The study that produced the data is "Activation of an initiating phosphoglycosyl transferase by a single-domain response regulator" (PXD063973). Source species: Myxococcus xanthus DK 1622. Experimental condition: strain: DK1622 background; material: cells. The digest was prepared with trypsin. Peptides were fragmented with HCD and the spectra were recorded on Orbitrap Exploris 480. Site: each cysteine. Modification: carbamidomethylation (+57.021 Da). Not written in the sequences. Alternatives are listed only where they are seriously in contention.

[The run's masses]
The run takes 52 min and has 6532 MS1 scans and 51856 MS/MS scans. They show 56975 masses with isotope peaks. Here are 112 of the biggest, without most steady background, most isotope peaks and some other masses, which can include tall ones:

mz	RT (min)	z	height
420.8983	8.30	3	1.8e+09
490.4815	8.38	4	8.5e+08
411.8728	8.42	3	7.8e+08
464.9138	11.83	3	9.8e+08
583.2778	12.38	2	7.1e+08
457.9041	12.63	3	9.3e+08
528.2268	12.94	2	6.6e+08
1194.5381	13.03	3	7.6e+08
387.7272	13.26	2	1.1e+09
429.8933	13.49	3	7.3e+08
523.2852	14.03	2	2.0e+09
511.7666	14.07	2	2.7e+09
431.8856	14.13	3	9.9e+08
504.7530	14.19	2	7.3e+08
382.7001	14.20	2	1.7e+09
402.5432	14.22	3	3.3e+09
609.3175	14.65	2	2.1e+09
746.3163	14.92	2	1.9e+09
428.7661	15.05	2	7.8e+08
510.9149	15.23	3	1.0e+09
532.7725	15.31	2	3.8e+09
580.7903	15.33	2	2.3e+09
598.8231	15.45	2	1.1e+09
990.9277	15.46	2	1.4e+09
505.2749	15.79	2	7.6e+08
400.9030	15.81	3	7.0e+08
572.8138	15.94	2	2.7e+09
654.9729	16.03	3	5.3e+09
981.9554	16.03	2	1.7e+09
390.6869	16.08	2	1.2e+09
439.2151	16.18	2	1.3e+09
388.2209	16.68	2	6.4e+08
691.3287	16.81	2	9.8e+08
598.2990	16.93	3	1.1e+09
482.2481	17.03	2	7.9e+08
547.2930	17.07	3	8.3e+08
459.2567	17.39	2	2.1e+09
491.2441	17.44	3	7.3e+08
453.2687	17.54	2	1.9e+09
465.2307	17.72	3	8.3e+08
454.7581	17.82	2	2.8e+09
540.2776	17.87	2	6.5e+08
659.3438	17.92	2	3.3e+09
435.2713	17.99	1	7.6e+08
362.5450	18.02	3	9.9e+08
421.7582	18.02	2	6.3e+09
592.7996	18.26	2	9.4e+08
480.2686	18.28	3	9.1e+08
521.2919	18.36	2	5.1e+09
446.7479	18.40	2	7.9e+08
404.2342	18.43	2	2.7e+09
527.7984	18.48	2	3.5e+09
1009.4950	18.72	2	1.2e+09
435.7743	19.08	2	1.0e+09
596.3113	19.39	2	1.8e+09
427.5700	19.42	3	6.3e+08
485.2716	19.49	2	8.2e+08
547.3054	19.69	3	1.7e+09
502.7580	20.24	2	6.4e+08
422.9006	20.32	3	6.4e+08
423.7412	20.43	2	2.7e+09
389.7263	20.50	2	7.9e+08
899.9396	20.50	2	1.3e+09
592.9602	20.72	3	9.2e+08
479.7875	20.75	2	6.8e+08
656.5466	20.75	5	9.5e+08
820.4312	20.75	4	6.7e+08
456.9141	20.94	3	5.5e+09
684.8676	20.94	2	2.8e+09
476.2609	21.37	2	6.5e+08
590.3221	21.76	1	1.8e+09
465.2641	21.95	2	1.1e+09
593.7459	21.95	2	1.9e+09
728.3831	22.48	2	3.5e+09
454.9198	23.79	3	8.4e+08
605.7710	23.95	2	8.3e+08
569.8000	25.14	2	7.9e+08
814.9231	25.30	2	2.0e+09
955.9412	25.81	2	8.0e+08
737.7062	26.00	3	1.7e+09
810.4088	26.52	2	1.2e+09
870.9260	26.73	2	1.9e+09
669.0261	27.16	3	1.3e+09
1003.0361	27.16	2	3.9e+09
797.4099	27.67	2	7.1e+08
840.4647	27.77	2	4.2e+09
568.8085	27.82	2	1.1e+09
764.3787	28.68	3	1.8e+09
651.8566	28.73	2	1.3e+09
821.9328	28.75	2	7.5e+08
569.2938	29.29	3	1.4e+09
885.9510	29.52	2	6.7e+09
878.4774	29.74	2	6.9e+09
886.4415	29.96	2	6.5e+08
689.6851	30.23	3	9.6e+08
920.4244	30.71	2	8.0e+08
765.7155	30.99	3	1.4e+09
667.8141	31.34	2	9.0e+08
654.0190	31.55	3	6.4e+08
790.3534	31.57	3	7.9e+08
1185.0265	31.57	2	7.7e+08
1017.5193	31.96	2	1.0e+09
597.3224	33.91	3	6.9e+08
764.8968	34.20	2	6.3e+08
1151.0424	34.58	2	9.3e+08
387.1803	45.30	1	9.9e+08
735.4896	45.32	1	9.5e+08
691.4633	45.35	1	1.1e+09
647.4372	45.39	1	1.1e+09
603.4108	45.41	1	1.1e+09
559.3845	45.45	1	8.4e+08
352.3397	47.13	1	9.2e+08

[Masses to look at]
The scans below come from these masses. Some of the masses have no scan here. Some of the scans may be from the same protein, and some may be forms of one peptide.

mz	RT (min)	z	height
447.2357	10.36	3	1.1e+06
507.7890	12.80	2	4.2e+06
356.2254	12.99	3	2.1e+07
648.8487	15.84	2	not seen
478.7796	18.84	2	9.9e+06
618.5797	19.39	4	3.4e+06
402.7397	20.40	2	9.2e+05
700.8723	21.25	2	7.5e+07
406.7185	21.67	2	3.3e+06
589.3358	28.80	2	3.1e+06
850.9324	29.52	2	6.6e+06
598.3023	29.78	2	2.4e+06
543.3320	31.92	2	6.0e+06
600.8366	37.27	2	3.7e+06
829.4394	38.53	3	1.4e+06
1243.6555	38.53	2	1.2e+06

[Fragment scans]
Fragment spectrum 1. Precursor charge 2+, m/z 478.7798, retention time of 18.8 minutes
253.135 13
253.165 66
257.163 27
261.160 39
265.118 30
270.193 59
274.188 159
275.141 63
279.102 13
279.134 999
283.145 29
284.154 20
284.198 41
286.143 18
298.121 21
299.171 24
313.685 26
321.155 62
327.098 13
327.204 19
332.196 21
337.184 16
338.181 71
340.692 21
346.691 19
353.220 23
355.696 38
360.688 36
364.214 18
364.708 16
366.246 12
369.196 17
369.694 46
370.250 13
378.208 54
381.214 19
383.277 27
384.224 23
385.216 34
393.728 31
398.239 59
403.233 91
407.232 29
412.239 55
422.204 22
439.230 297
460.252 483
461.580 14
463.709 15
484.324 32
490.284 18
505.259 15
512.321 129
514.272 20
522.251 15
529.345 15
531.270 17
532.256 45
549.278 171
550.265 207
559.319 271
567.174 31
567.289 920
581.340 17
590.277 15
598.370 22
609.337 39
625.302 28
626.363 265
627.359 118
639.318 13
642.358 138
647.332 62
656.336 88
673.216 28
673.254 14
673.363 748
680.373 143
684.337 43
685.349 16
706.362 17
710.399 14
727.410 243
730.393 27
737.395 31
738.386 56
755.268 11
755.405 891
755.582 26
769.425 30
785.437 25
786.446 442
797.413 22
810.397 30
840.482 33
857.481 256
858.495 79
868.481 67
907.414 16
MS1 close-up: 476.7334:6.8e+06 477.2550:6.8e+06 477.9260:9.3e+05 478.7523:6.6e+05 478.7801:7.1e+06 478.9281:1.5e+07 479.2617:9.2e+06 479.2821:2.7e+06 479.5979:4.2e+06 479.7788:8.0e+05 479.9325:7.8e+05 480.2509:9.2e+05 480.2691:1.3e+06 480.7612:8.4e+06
Peak assignments:
274.19,y2 +VR
403.23,y3 +E
460.25,y4 +G
559.32,y5 +V
673.36,y6 +N
337.18,y6 2+
786.45,y7 +I
393.73,y7 2+
857.48,y8 +A
284.20,b3 +VAI
398.24,b4 +N
257.16,y2-NH3
385.22,y3-H2O
656.34,y6-NH3
769.43,y7-NH3
381.21,b4-NH3
299.17,int. AIN
327.20,int. INV
384.22,int. INVG
Proposed sequence: VAINVGEVR, probability 0.99

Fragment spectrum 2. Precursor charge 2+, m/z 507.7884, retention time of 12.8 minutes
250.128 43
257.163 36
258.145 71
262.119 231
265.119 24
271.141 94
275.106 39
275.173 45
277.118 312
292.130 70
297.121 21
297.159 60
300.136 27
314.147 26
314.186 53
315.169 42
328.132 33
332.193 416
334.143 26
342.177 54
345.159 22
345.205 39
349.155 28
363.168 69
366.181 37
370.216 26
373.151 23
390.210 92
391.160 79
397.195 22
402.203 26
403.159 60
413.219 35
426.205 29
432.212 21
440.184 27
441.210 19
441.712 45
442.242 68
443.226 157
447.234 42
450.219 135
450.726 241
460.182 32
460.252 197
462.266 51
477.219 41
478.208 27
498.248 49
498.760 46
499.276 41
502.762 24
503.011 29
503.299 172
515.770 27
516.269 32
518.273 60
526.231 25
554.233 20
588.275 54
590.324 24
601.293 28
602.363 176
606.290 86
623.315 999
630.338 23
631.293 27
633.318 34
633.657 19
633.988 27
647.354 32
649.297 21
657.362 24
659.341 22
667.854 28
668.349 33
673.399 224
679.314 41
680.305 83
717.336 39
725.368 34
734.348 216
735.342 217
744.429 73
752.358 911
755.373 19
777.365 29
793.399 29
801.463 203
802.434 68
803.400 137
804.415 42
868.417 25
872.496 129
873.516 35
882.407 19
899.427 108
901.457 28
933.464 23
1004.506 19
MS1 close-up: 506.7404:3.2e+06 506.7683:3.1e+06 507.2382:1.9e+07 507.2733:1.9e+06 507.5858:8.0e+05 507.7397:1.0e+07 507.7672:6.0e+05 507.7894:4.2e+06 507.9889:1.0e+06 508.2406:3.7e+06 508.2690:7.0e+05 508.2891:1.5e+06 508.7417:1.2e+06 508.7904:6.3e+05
Peak assignments:
390.21,y3 +SQR
503.30,y4 +I
602.36,y5 +V
673.40,y6 +A
744.43,y7 +A
801.46,y8 +G
872.50,y9 +A
271.14,b4
342.18,b5 +A
413.22,b6 +A
314.19,a5
499.28,precursor-NH3 2+
Proposed sequence: AAAGAAVISQR, probability 0.99
Looks chimeric with: GGFEYQGQK [z=2] - b3 262.12, y2 275.17, y3 332.19, b4 391.16, y4 460.25, y5 623.32, y6 752.36, y7 899.43

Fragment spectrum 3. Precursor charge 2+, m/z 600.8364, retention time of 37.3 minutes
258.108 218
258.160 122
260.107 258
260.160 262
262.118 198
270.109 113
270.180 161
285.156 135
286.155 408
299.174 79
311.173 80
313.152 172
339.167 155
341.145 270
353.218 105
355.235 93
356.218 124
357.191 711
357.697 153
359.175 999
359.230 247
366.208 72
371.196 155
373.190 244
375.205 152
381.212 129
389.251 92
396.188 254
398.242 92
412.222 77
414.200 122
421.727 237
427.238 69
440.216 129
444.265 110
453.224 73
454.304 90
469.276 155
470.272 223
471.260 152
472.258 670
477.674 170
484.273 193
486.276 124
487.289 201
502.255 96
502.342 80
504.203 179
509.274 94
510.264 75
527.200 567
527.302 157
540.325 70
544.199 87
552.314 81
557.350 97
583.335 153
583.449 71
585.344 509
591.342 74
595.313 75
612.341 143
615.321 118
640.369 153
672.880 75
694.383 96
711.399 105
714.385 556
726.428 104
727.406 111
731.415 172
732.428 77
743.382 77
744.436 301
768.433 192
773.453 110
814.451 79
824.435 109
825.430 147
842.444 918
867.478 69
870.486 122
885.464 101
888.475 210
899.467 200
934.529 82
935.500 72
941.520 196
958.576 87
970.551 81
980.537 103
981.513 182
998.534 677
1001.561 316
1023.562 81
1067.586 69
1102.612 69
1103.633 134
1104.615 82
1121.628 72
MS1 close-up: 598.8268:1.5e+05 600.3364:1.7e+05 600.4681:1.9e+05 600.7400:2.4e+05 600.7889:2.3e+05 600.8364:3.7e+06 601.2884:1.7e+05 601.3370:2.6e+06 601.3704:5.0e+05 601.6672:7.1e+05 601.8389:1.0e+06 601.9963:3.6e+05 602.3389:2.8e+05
Peak assignments: none made
Proposed sequence: none found

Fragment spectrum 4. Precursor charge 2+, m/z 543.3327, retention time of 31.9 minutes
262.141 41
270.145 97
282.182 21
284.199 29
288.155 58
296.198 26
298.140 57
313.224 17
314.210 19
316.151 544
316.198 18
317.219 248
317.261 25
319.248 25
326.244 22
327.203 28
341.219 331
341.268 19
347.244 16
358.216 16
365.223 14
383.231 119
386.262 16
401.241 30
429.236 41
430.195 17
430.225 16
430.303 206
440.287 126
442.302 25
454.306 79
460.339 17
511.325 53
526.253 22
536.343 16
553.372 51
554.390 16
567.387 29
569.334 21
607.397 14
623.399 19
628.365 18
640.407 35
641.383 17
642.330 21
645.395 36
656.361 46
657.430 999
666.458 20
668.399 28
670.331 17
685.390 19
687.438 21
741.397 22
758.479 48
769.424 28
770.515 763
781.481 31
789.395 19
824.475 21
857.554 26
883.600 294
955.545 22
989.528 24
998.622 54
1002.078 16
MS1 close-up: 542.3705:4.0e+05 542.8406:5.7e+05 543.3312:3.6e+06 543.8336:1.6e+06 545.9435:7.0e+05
Peak assignments:
317.22,y3 +VAK
430.30,y4 +L
657.43,y6 +NI
770.52,y7 +I
883.60,y8 +L
442.30,y8 2+
998.62,y9 +D
316.15,b3 +SDL
429.24,b4 +I
656.36,b6 +NI
640.41,y6-NH3
298.14,b3-H2O
526.25,b5-NH3
288.16,a3
401.24,a4
628.37,a6
284.20,int. LVA
326.24,int. ILV
341.22,int. LIN
454.31,int. LINI
Proposed sequence: SDLINILVAK, probability 0.99
Looks chimeric with: LNVLTNILGK [z=2] - b3 327.20, b4 440.29, y6 645.40, y7 758.48

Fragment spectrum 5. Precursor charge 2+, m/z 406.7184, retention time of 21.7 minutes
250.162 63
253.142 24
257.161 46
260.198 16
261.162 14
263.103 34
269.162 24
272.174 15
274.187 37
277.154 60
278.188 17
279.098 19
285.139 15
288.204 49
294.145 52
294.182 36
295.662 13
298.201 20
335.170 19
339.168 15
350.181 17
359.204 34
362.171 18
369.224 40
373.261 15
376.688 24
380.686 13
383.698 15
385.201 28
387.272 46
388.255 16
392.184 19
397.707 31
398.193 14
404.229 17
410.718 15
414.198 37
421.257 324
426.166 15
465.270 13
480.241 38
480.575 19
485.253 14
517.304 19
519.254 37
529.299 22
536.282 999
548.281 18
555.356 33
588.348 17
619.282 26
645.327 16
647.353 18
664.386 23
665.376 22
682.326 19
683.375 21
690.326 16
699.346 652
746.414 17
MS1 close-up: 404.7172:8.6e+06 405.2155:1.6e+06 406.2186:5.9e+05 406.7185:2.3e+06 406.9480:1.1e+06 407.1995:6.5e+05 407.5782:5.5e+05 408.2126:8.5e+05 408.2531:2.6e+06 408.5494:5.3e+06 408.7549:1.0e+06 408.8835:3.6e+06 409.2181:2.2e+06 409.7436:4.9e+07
Peak assignments:
294.18,y2 +FK
536.28,y5 +GGQ
699.35,y6 +Y
350.18,y6 2+
277.15,b2 +LY
519.25,b5 +GGQ
404.23,y3-H2O
682.33,y6-NH3
397.71,precursor-H2O 2+
Proposed sequence: LYGGQFK, probability 0.55

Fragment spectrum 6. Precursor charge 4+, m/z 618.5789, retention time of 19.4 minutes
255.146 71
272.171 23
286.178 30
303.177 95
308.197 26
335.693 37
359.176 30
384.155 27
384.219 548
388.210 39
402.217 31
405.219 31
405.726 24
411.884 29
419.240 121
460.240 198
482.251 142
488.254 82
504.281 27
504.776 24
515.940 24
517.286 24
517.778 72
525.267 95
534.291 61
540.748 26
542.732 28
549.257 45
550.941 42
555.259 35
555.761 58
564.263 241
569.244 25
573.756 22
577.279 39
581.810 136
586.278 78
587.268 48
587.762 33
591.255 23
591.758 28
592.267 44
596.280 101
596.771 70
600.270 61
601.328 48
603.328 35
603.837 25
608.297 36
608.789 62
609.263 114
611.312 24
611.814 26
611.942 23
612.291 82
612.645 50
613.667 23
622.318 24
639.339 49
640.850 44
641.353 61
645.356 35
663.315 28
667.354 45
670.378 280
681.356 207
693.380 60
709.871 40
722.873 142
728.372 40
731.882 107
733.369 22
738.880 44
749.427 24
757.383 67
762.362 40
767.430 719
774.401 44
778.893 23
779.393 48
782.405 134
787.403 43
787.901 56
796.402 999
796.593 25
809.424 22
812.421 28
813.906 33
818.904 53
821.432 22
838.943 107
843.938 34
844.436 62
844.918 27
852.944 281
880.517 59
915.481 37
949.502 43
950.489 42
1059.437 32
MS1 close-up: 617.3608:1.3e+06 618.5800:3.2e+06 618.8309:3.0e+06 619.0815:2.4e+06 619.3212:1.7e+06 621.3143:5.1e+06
Peak assignments:
460.24,y4
670.38,y6 +PL
335.69,y6 2+
767.43,y7 +P
384.22,y7 2+
880.52,y8 +L
641.35,b5
405.22,b7 2+ +PA
517.78,b9 2+ +PQ
581.81,b10 2+ +Q
388.21,b10 3+
411.88,b11 3+ +A
681.36,b12 2+ +Q
731.88,b13 2+ +T
488.25,b13 3+
796.40,b14 2+ +E
852.94,b15 2+ +L
749.43,y7-H2O
611.31,y11-NH3 2+
774.40,y14-H2O 2+
722.87,b13-H2O 2+
787.40,b14-H2O 2+
787.90,b14-NH3 2+
843.94,b15-H2O 2+
844.44,b15-NH3 2+
308.20,int. LPP
534.29,int. PPLPE
611.81,y11-NH3 2+ isotope
Proposed sequence: DRVNRPAPQQAQTELPPLPESK, probability 0.99

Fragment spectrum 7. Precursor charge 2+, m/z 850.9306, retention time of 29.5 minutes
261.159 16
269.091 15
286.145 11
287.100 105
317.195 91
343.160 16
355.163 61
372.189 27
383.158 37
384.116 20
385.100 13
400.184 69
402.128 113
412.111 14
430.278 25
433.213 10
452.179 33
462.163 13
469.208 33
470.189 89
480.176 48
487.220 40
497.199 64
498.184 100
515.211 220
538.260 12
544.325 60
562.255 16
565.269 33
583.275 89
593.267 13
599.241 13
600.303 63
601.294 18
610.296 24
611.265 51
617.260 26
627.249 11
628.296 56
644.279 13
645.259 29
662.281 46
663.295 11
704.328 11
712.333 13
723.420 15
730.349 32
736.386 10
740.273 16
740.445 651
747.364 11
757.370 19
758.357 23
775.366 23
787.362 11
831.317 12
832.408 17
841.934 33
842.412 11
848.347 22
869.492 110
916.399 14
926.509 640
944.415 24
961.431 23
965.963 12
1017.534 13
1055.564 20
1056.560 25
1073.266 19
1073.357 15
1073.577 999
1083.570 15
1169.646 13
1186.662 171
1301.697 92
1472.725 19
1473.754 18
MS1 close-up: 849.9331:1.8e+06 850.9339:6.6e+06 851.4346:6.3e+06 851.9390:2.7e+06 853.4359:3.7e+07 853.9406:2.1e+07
Peak assignments:
317.20,y3 +AAR
430.28,y4 +I
544.33,y5 +N
740.45,y7 +PV
869.49,y8 +E
926.51,y9 +G
1073.58,y10 +F
1186.66,y11 +I
1301.70,y12 +D
400.18,b4
515.21,b5 +D
628.30,b6 +I
775.37,b7 +F
961.43,b9 +GE
723.42,y7-NH3
1055.56,y10-H2O
1056.56,y10-NH3
1169.65,y11-NH3
383.16,b4-NH3
497.20,b5-H2O
498.18,b5-NH3
611.27,b6-NH3
372.19,a4
487.22,a5
600.30,a6
841.93,precursor-H2O 2+
261.16,int. IF
287.10,int. DGN
343.16,int. NDI
402.13,int. DGND
433.21,int. DIFG
Proposed sequence: LDGNDIFGEPVNIAAR, probability 0.99

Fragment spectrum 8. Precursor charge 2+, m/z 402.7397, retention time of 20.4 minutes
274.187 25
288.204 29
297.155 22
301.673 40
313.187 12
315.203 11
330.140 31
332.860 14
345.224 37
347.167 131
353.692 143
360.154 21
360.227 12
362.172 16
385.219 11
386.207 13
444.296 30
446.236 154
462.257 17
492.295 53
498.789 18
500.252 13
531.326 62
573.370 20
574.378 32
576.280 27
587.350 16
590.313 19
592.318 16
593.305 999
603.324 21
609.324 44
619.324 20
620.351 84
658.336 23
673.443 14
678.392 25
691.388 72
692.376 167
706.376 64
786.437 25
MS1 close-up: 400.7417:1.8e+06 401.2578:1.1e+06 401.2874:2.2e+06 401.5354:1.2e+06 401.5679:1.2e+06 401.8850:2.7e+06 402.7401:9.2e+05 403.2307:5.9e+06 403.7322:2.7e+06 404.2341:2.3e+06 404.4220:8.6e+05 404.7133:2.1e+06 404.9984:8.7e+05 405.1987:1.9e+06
Peak assignments:
288.20,y2 +LR
345.22,y3 +G
492.30,y4 +F
620.35,y5 +Q
691.39,y6 +A
313.19,b3 +LAQ
603.32,y5-NH3
500.25,b5-NH3
Proposed sequence: LAQFGLR, probability 0.90

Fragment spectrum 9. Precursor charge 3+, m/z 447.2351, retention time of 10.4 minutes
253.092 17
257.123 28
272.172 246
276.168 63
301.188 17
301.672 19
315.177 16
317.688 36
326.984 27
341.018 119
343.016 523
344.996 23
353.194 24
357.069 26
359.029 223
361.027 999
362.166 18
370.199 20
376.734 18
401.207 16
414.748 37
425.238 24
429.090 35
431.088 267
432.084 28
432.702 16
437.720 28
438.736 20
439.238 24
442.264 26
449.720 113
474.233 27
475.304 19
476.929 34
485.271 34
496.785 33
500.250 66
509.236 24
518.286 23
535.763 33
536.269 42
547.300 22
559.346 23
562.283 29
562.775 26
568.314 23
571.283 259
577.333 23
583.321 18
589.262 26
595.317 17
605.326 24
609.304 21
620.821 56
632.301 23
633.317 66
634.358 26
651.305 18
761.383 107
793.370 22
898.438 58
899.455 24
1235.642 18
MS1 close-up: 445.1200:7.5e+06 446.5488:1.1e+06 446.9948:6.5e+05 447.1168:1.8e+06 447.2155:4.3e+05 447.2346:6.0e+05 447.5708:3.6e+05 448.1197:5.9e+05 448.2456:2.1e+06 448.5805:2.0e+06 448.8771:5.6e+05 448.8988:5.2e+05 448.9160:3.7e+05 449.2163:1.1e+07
Peak assignments:
276.17,y2 +TR
518.29,y4 +LE
633.32,y5 +D
761.38,y6 +Q
898.44,y7 +H
449.72,y7 2+
500.25,y8 2+ +T
535.76,y9 2+ +A
571.28,y10 2+ +A
620.82,y11 2+ +V
442.26,b5
562.28,y10-H2O 2+
562.78,y10-NH3 2+
536.27,y9 2+ isotope
Proposed sequence: VVAATHQDLETR, probability 0.99

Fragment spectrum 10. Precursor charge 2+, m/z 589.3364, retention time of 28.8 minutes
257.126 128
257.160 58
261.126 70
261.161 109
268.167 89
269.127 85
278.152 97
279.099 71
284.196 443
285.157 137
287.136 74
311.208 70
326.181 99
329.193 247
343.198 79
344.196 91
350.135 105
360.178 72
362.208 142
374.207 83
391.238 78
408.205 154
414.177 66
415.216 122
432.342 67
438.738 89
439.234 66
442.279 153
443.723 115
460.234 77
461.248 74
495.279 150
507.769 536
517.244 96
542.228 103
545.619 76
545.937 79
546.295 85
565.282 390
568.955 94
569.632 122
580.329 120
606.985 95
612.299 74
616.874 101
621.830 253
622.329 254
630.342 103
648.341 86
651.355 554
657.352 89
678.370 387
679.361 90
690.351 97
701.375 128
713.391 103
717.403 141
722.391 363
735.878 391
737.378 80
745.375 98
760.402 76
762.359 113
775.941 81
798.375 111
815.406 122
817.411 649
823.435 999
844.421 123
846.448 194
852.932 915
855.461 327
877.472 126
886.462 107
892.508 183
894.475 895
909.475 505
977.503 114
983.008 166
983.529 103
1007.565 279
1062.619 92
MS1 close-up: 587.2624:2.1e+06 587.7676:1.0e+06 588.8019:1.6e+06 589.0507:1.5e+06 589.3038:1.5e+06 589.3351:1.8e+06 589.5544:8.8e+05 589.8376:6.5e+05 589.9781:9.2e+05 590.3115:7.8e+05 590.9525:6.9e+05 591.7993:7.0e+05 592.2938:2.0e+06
Peak assignments:
278.15,y2 +MK
391.24,y3 +L
651.36,y5 +PY
326.18,y5 2+
722.39,y6 +A
823.44,y7 +T
894.48,y8 +A
1007.57,y9 +L
284.20,b3 +GIL
261.13,y2-NH3
374.21,y3-NH3
438.74,y8-H2O 2+
439.23,y8-NH3 2+
495.28,y9-H2O 2+
580.33,precursor-H2O 2+
Proposed sequence: GILATAPYLMK, probability 0.99

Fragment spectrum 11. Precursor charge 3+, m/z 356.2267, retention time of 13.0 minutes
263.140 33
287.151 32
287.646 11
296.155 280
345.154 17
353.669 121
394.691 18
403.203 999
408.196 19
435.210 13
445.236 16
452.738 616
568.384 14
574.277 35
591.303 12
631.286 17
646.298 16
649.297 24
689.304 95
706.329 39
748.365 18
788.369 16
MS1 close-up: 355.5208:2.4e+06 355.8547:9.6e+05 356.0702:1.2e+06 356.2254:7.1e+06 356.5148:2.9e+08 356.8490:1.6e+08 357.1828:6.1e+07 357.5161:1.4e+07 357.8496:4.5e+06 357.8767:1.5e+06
Peak assignments:
568.38,y5
Proposed sequence: TGQVIPVKPK, probability 0.60

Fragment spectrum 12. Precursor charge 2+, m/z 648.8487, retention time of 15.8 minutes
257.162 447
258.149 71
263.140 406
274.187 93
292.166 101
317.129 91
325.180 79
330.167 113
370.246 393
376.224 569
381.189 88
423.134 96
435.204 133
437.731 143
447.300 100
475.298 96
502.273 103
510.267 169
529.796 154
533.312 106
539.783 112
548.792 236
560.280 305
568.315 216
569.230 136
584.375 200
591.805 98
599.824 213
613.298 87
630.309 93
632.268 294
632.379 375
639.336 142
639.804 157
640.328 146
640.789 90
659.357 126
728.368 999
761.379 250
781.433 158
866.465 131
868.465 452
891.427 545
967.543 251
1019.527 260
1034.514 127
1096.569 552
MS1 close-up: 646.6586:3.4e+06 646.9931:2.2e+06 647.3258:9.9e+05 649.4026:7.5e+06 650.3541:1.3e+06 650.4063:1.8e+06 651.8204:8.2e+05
Peak assignments:
274.19,y2 +VR
781.43,y6
868.47,y7 +S
1096.57,y9 +EV
548.79,y9 2+
330.17,b3 +TVE
257.16,y2-NH3
539.78,y9-H2O 2+
Proposed sequence: TVEVSEQIHVR, probability 0.99

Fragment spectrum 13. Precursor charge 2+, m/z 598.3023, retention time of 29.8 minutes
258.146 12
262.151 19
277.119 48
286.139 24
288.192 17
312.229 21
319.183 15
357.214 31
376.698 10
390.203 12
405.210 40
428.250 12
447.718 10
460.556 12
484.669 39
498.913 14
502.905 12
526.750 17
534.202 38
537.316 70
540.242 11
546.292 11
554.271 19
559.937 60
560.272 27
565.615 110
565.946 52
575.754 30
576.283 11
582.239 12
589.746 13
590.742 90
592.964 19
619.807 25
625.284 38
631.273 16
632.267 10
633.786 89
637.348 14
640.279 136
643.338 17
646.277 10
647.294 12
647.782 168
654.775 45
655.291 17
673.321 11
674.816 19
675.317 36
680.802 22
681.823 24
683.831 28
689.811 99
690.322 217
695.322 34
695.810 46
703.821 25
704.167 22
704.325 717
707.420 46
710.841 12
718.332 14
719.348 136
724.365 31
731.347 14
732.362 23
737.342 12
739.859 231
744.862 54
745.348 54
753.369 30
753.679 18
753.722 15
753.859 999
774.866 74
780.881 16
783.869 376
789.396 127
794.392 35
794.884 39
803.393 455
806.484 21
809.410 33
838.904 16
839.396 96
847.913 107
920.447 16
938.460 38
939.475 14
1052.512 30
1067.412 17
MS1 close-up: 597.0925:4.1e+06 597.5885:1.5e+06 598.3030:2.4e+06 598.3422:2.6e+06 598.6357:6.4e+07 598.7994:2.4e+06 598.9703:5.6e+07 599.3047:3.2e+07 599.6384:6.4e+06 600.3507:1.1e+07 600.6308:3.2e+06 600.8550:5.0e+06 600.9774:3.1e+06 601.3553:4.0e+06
Peak assignments:
262.15,y2 +SR
724.37,y6
839.40,y7 +D
938.46,y8 +V
258.15,b3 +GSL
357.21,b4 +V
920.45,y8-H2O
Proposed sequence: GSLVDSFLDSR, probability 0.90
Looks chimeric with: FELVGIPPAPR [z=2] - b2 277.12, b3 390.20, y5 537.32, b5 546.29, y7 707.42

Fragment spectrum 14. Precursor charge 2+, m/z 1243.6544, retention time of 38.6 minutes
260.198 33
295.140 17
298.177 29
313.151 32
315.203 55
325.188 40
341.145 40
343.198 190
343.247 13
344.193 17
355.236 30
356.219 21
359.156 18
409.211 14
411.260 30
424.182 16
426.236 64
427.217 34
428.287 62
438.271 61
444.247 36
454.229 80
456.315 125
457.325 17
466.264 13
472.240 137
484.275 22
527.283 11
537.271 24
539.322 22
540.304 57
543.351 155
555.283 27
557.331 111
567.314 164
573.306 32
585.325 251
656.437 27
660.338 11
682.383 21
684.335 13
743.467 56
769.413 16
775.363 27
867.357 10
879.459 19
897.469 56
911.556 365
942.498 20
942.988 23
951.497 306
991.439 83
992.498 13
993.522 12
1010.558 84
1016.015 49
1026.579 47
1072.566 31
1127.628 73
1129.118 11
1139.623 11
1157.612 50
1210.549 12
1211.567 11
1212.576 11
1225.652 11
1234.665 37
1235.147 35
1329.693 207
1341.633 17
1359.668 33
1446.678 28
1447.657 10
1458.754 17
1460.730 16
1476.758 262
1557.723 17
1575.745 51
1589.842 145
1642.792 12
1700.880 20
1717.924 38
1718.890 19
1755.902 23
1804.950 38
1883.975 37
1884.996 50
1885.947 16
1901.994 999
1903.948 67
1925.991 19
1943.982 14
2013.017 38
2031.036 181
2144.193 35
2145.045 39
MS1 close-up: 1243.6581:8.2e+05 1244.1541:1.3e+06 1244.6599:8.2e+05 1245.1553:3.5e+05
Peak assignments:
260.20,y2 +LK
456.32,y4 +PV
543.35,y5 +S
656.44,y6 +L
743.47,y7 +S
911.56,y9 +PA
1026.58,y10 +D
1127.63,y11 +T
1329.69,y13 +SD
1476.76,y14 +F
1589.84,y15 +L
1717.92,y16 +Q
1804.95,y17 +S
1901.99,y18 +P
951.50,y18 2+
2031.04,y19 +E
1016.02,y19 2+
1072.57,y20 2+ +L
1129.12,y21 2+ +L
343.20,b4
585.33,b6 +LE
682.38,b7 +P
769.41,b8 +S
897.47,b9 +Q
1010.56,b10 +L
1157.61,b11 +F
1359.67,b13 +SD
1460.73,b14 +T
1575.75,b15 +D
1943.98,b19
1225.65,y12-NH3
1458.75,y14-H2O
1700.88,y16-NH3
1883.98,y18-H2O
1885.00,y18-NH3
942.50,y18-H2O 2+
942.99,y18-NH3 2+
325.19,b4-H2O
438.27,b5-H2O
567.31,b6-H2O
879.46,b9-H2O
993.52,b10-NH3
1139.62,b11-H2O
1557.72,b15-H2O
2013.02,b20-H2O
315.20,a4
557.33,a6
1234.67,precursor-H2O 2+
1235.15,precursor-NH3 2+
295.14,int. PSQ-H2O
298.18,int. LSP
313.15,int. PSQ
355.24,int. GALL
356.22,int. LLE
426.24,int. PSQL
427.22,int. LEPS
573.31,int. PSQLF
660.34,int. PSQLFS
Proposed sequence: TGALLEPSQLFSDTDPASLSPVLK, probability 0.99

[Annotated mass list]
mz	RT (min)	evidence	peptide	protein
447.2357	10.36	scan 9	VVAATHQDLETR	Sigma-54 dependent DNA-binding response regulator (Q1D3M5)
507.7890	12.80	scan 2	AAAGAAVISQR	Adenylate/guanylate cyclase domain protein (Q1D4R0)
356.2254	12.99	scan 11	TGQVIPVKPK (uncertain)	Integration host factor (A0A4Y6DMJ6), if the peptide is right
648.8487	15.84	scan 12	TVEVSEQIHVR	Adenylate/guanylate cyclase domain protein (Q1D4R0)
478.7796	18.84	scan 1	VAINVGEVR	Adenylate/guanylate cyclase domain protein (Q1D4R0)
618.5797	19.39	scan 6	DRVNRPAPQQAQTELPPLPESK	Integration host factor (A0A4Y6DMJ6)
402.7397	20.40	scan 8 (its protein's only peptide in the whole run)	LAQFGLR	Uncharacterized protein (Q1D1J9) (rests on one peptide)
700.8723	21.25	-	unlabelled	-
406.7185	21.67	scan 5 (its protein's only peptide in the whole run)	LYGGQFK (uncertain)	Uncharacterized protein (Q1D970), if the peptide is right (rests on one peptide)
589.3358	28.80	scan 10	GILATAPYLMK	Membrane protein (Q1D7K1)
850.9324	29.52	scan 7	LDGNDIFGEPVNIAAR	Adenylate/guanylate cyclase domain protein (Q1D4R0)
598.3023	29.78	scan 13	GSLVDSFLDSR	GmrSD restriction endonucleases N-terminal domain-containing protein (Q1DG42)
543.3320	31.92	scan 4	SDLINILVAK	Integration host factor (A0A4Y6DMJ6)
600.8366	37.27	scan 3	unlabelled	-
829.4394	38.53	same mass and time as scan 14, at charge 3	TGALLEPSQLFSDTDPASLSPVLK	GmrSD restriction endonucleases N-terminal domain-containing protein (Q1DG42)
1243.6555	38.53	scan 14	TGALLEPSQLFSDTDPASLSPVLK	GmrSD restriction endonucleases N-terminal domain-containing protein (Q1DG42)

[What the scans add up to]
- Scans 1, 2, 7 and 12: 4 peptides of Adenylate/guanylate cyclase domain protein (MXAN_4188, Q1D4R0). These scans cover residues 103-138 and 239-249 of its 456 residues.
- Scans 4 and 6: 2 peptides of Integration host factor (BHS09_28230, A0A4Y6DMJ6). These scans cover residues 4-13 and 87-108 of its 117 residues. Scan 11 may belong here too.
- Scans 13 and 14: 2 peptides of GmrSD restriction endonucleases N-terminal domain-containing protein (MXAN_0098, Q1DG42). These scans cover residues 343-353 and 420-443 of its 557 residues.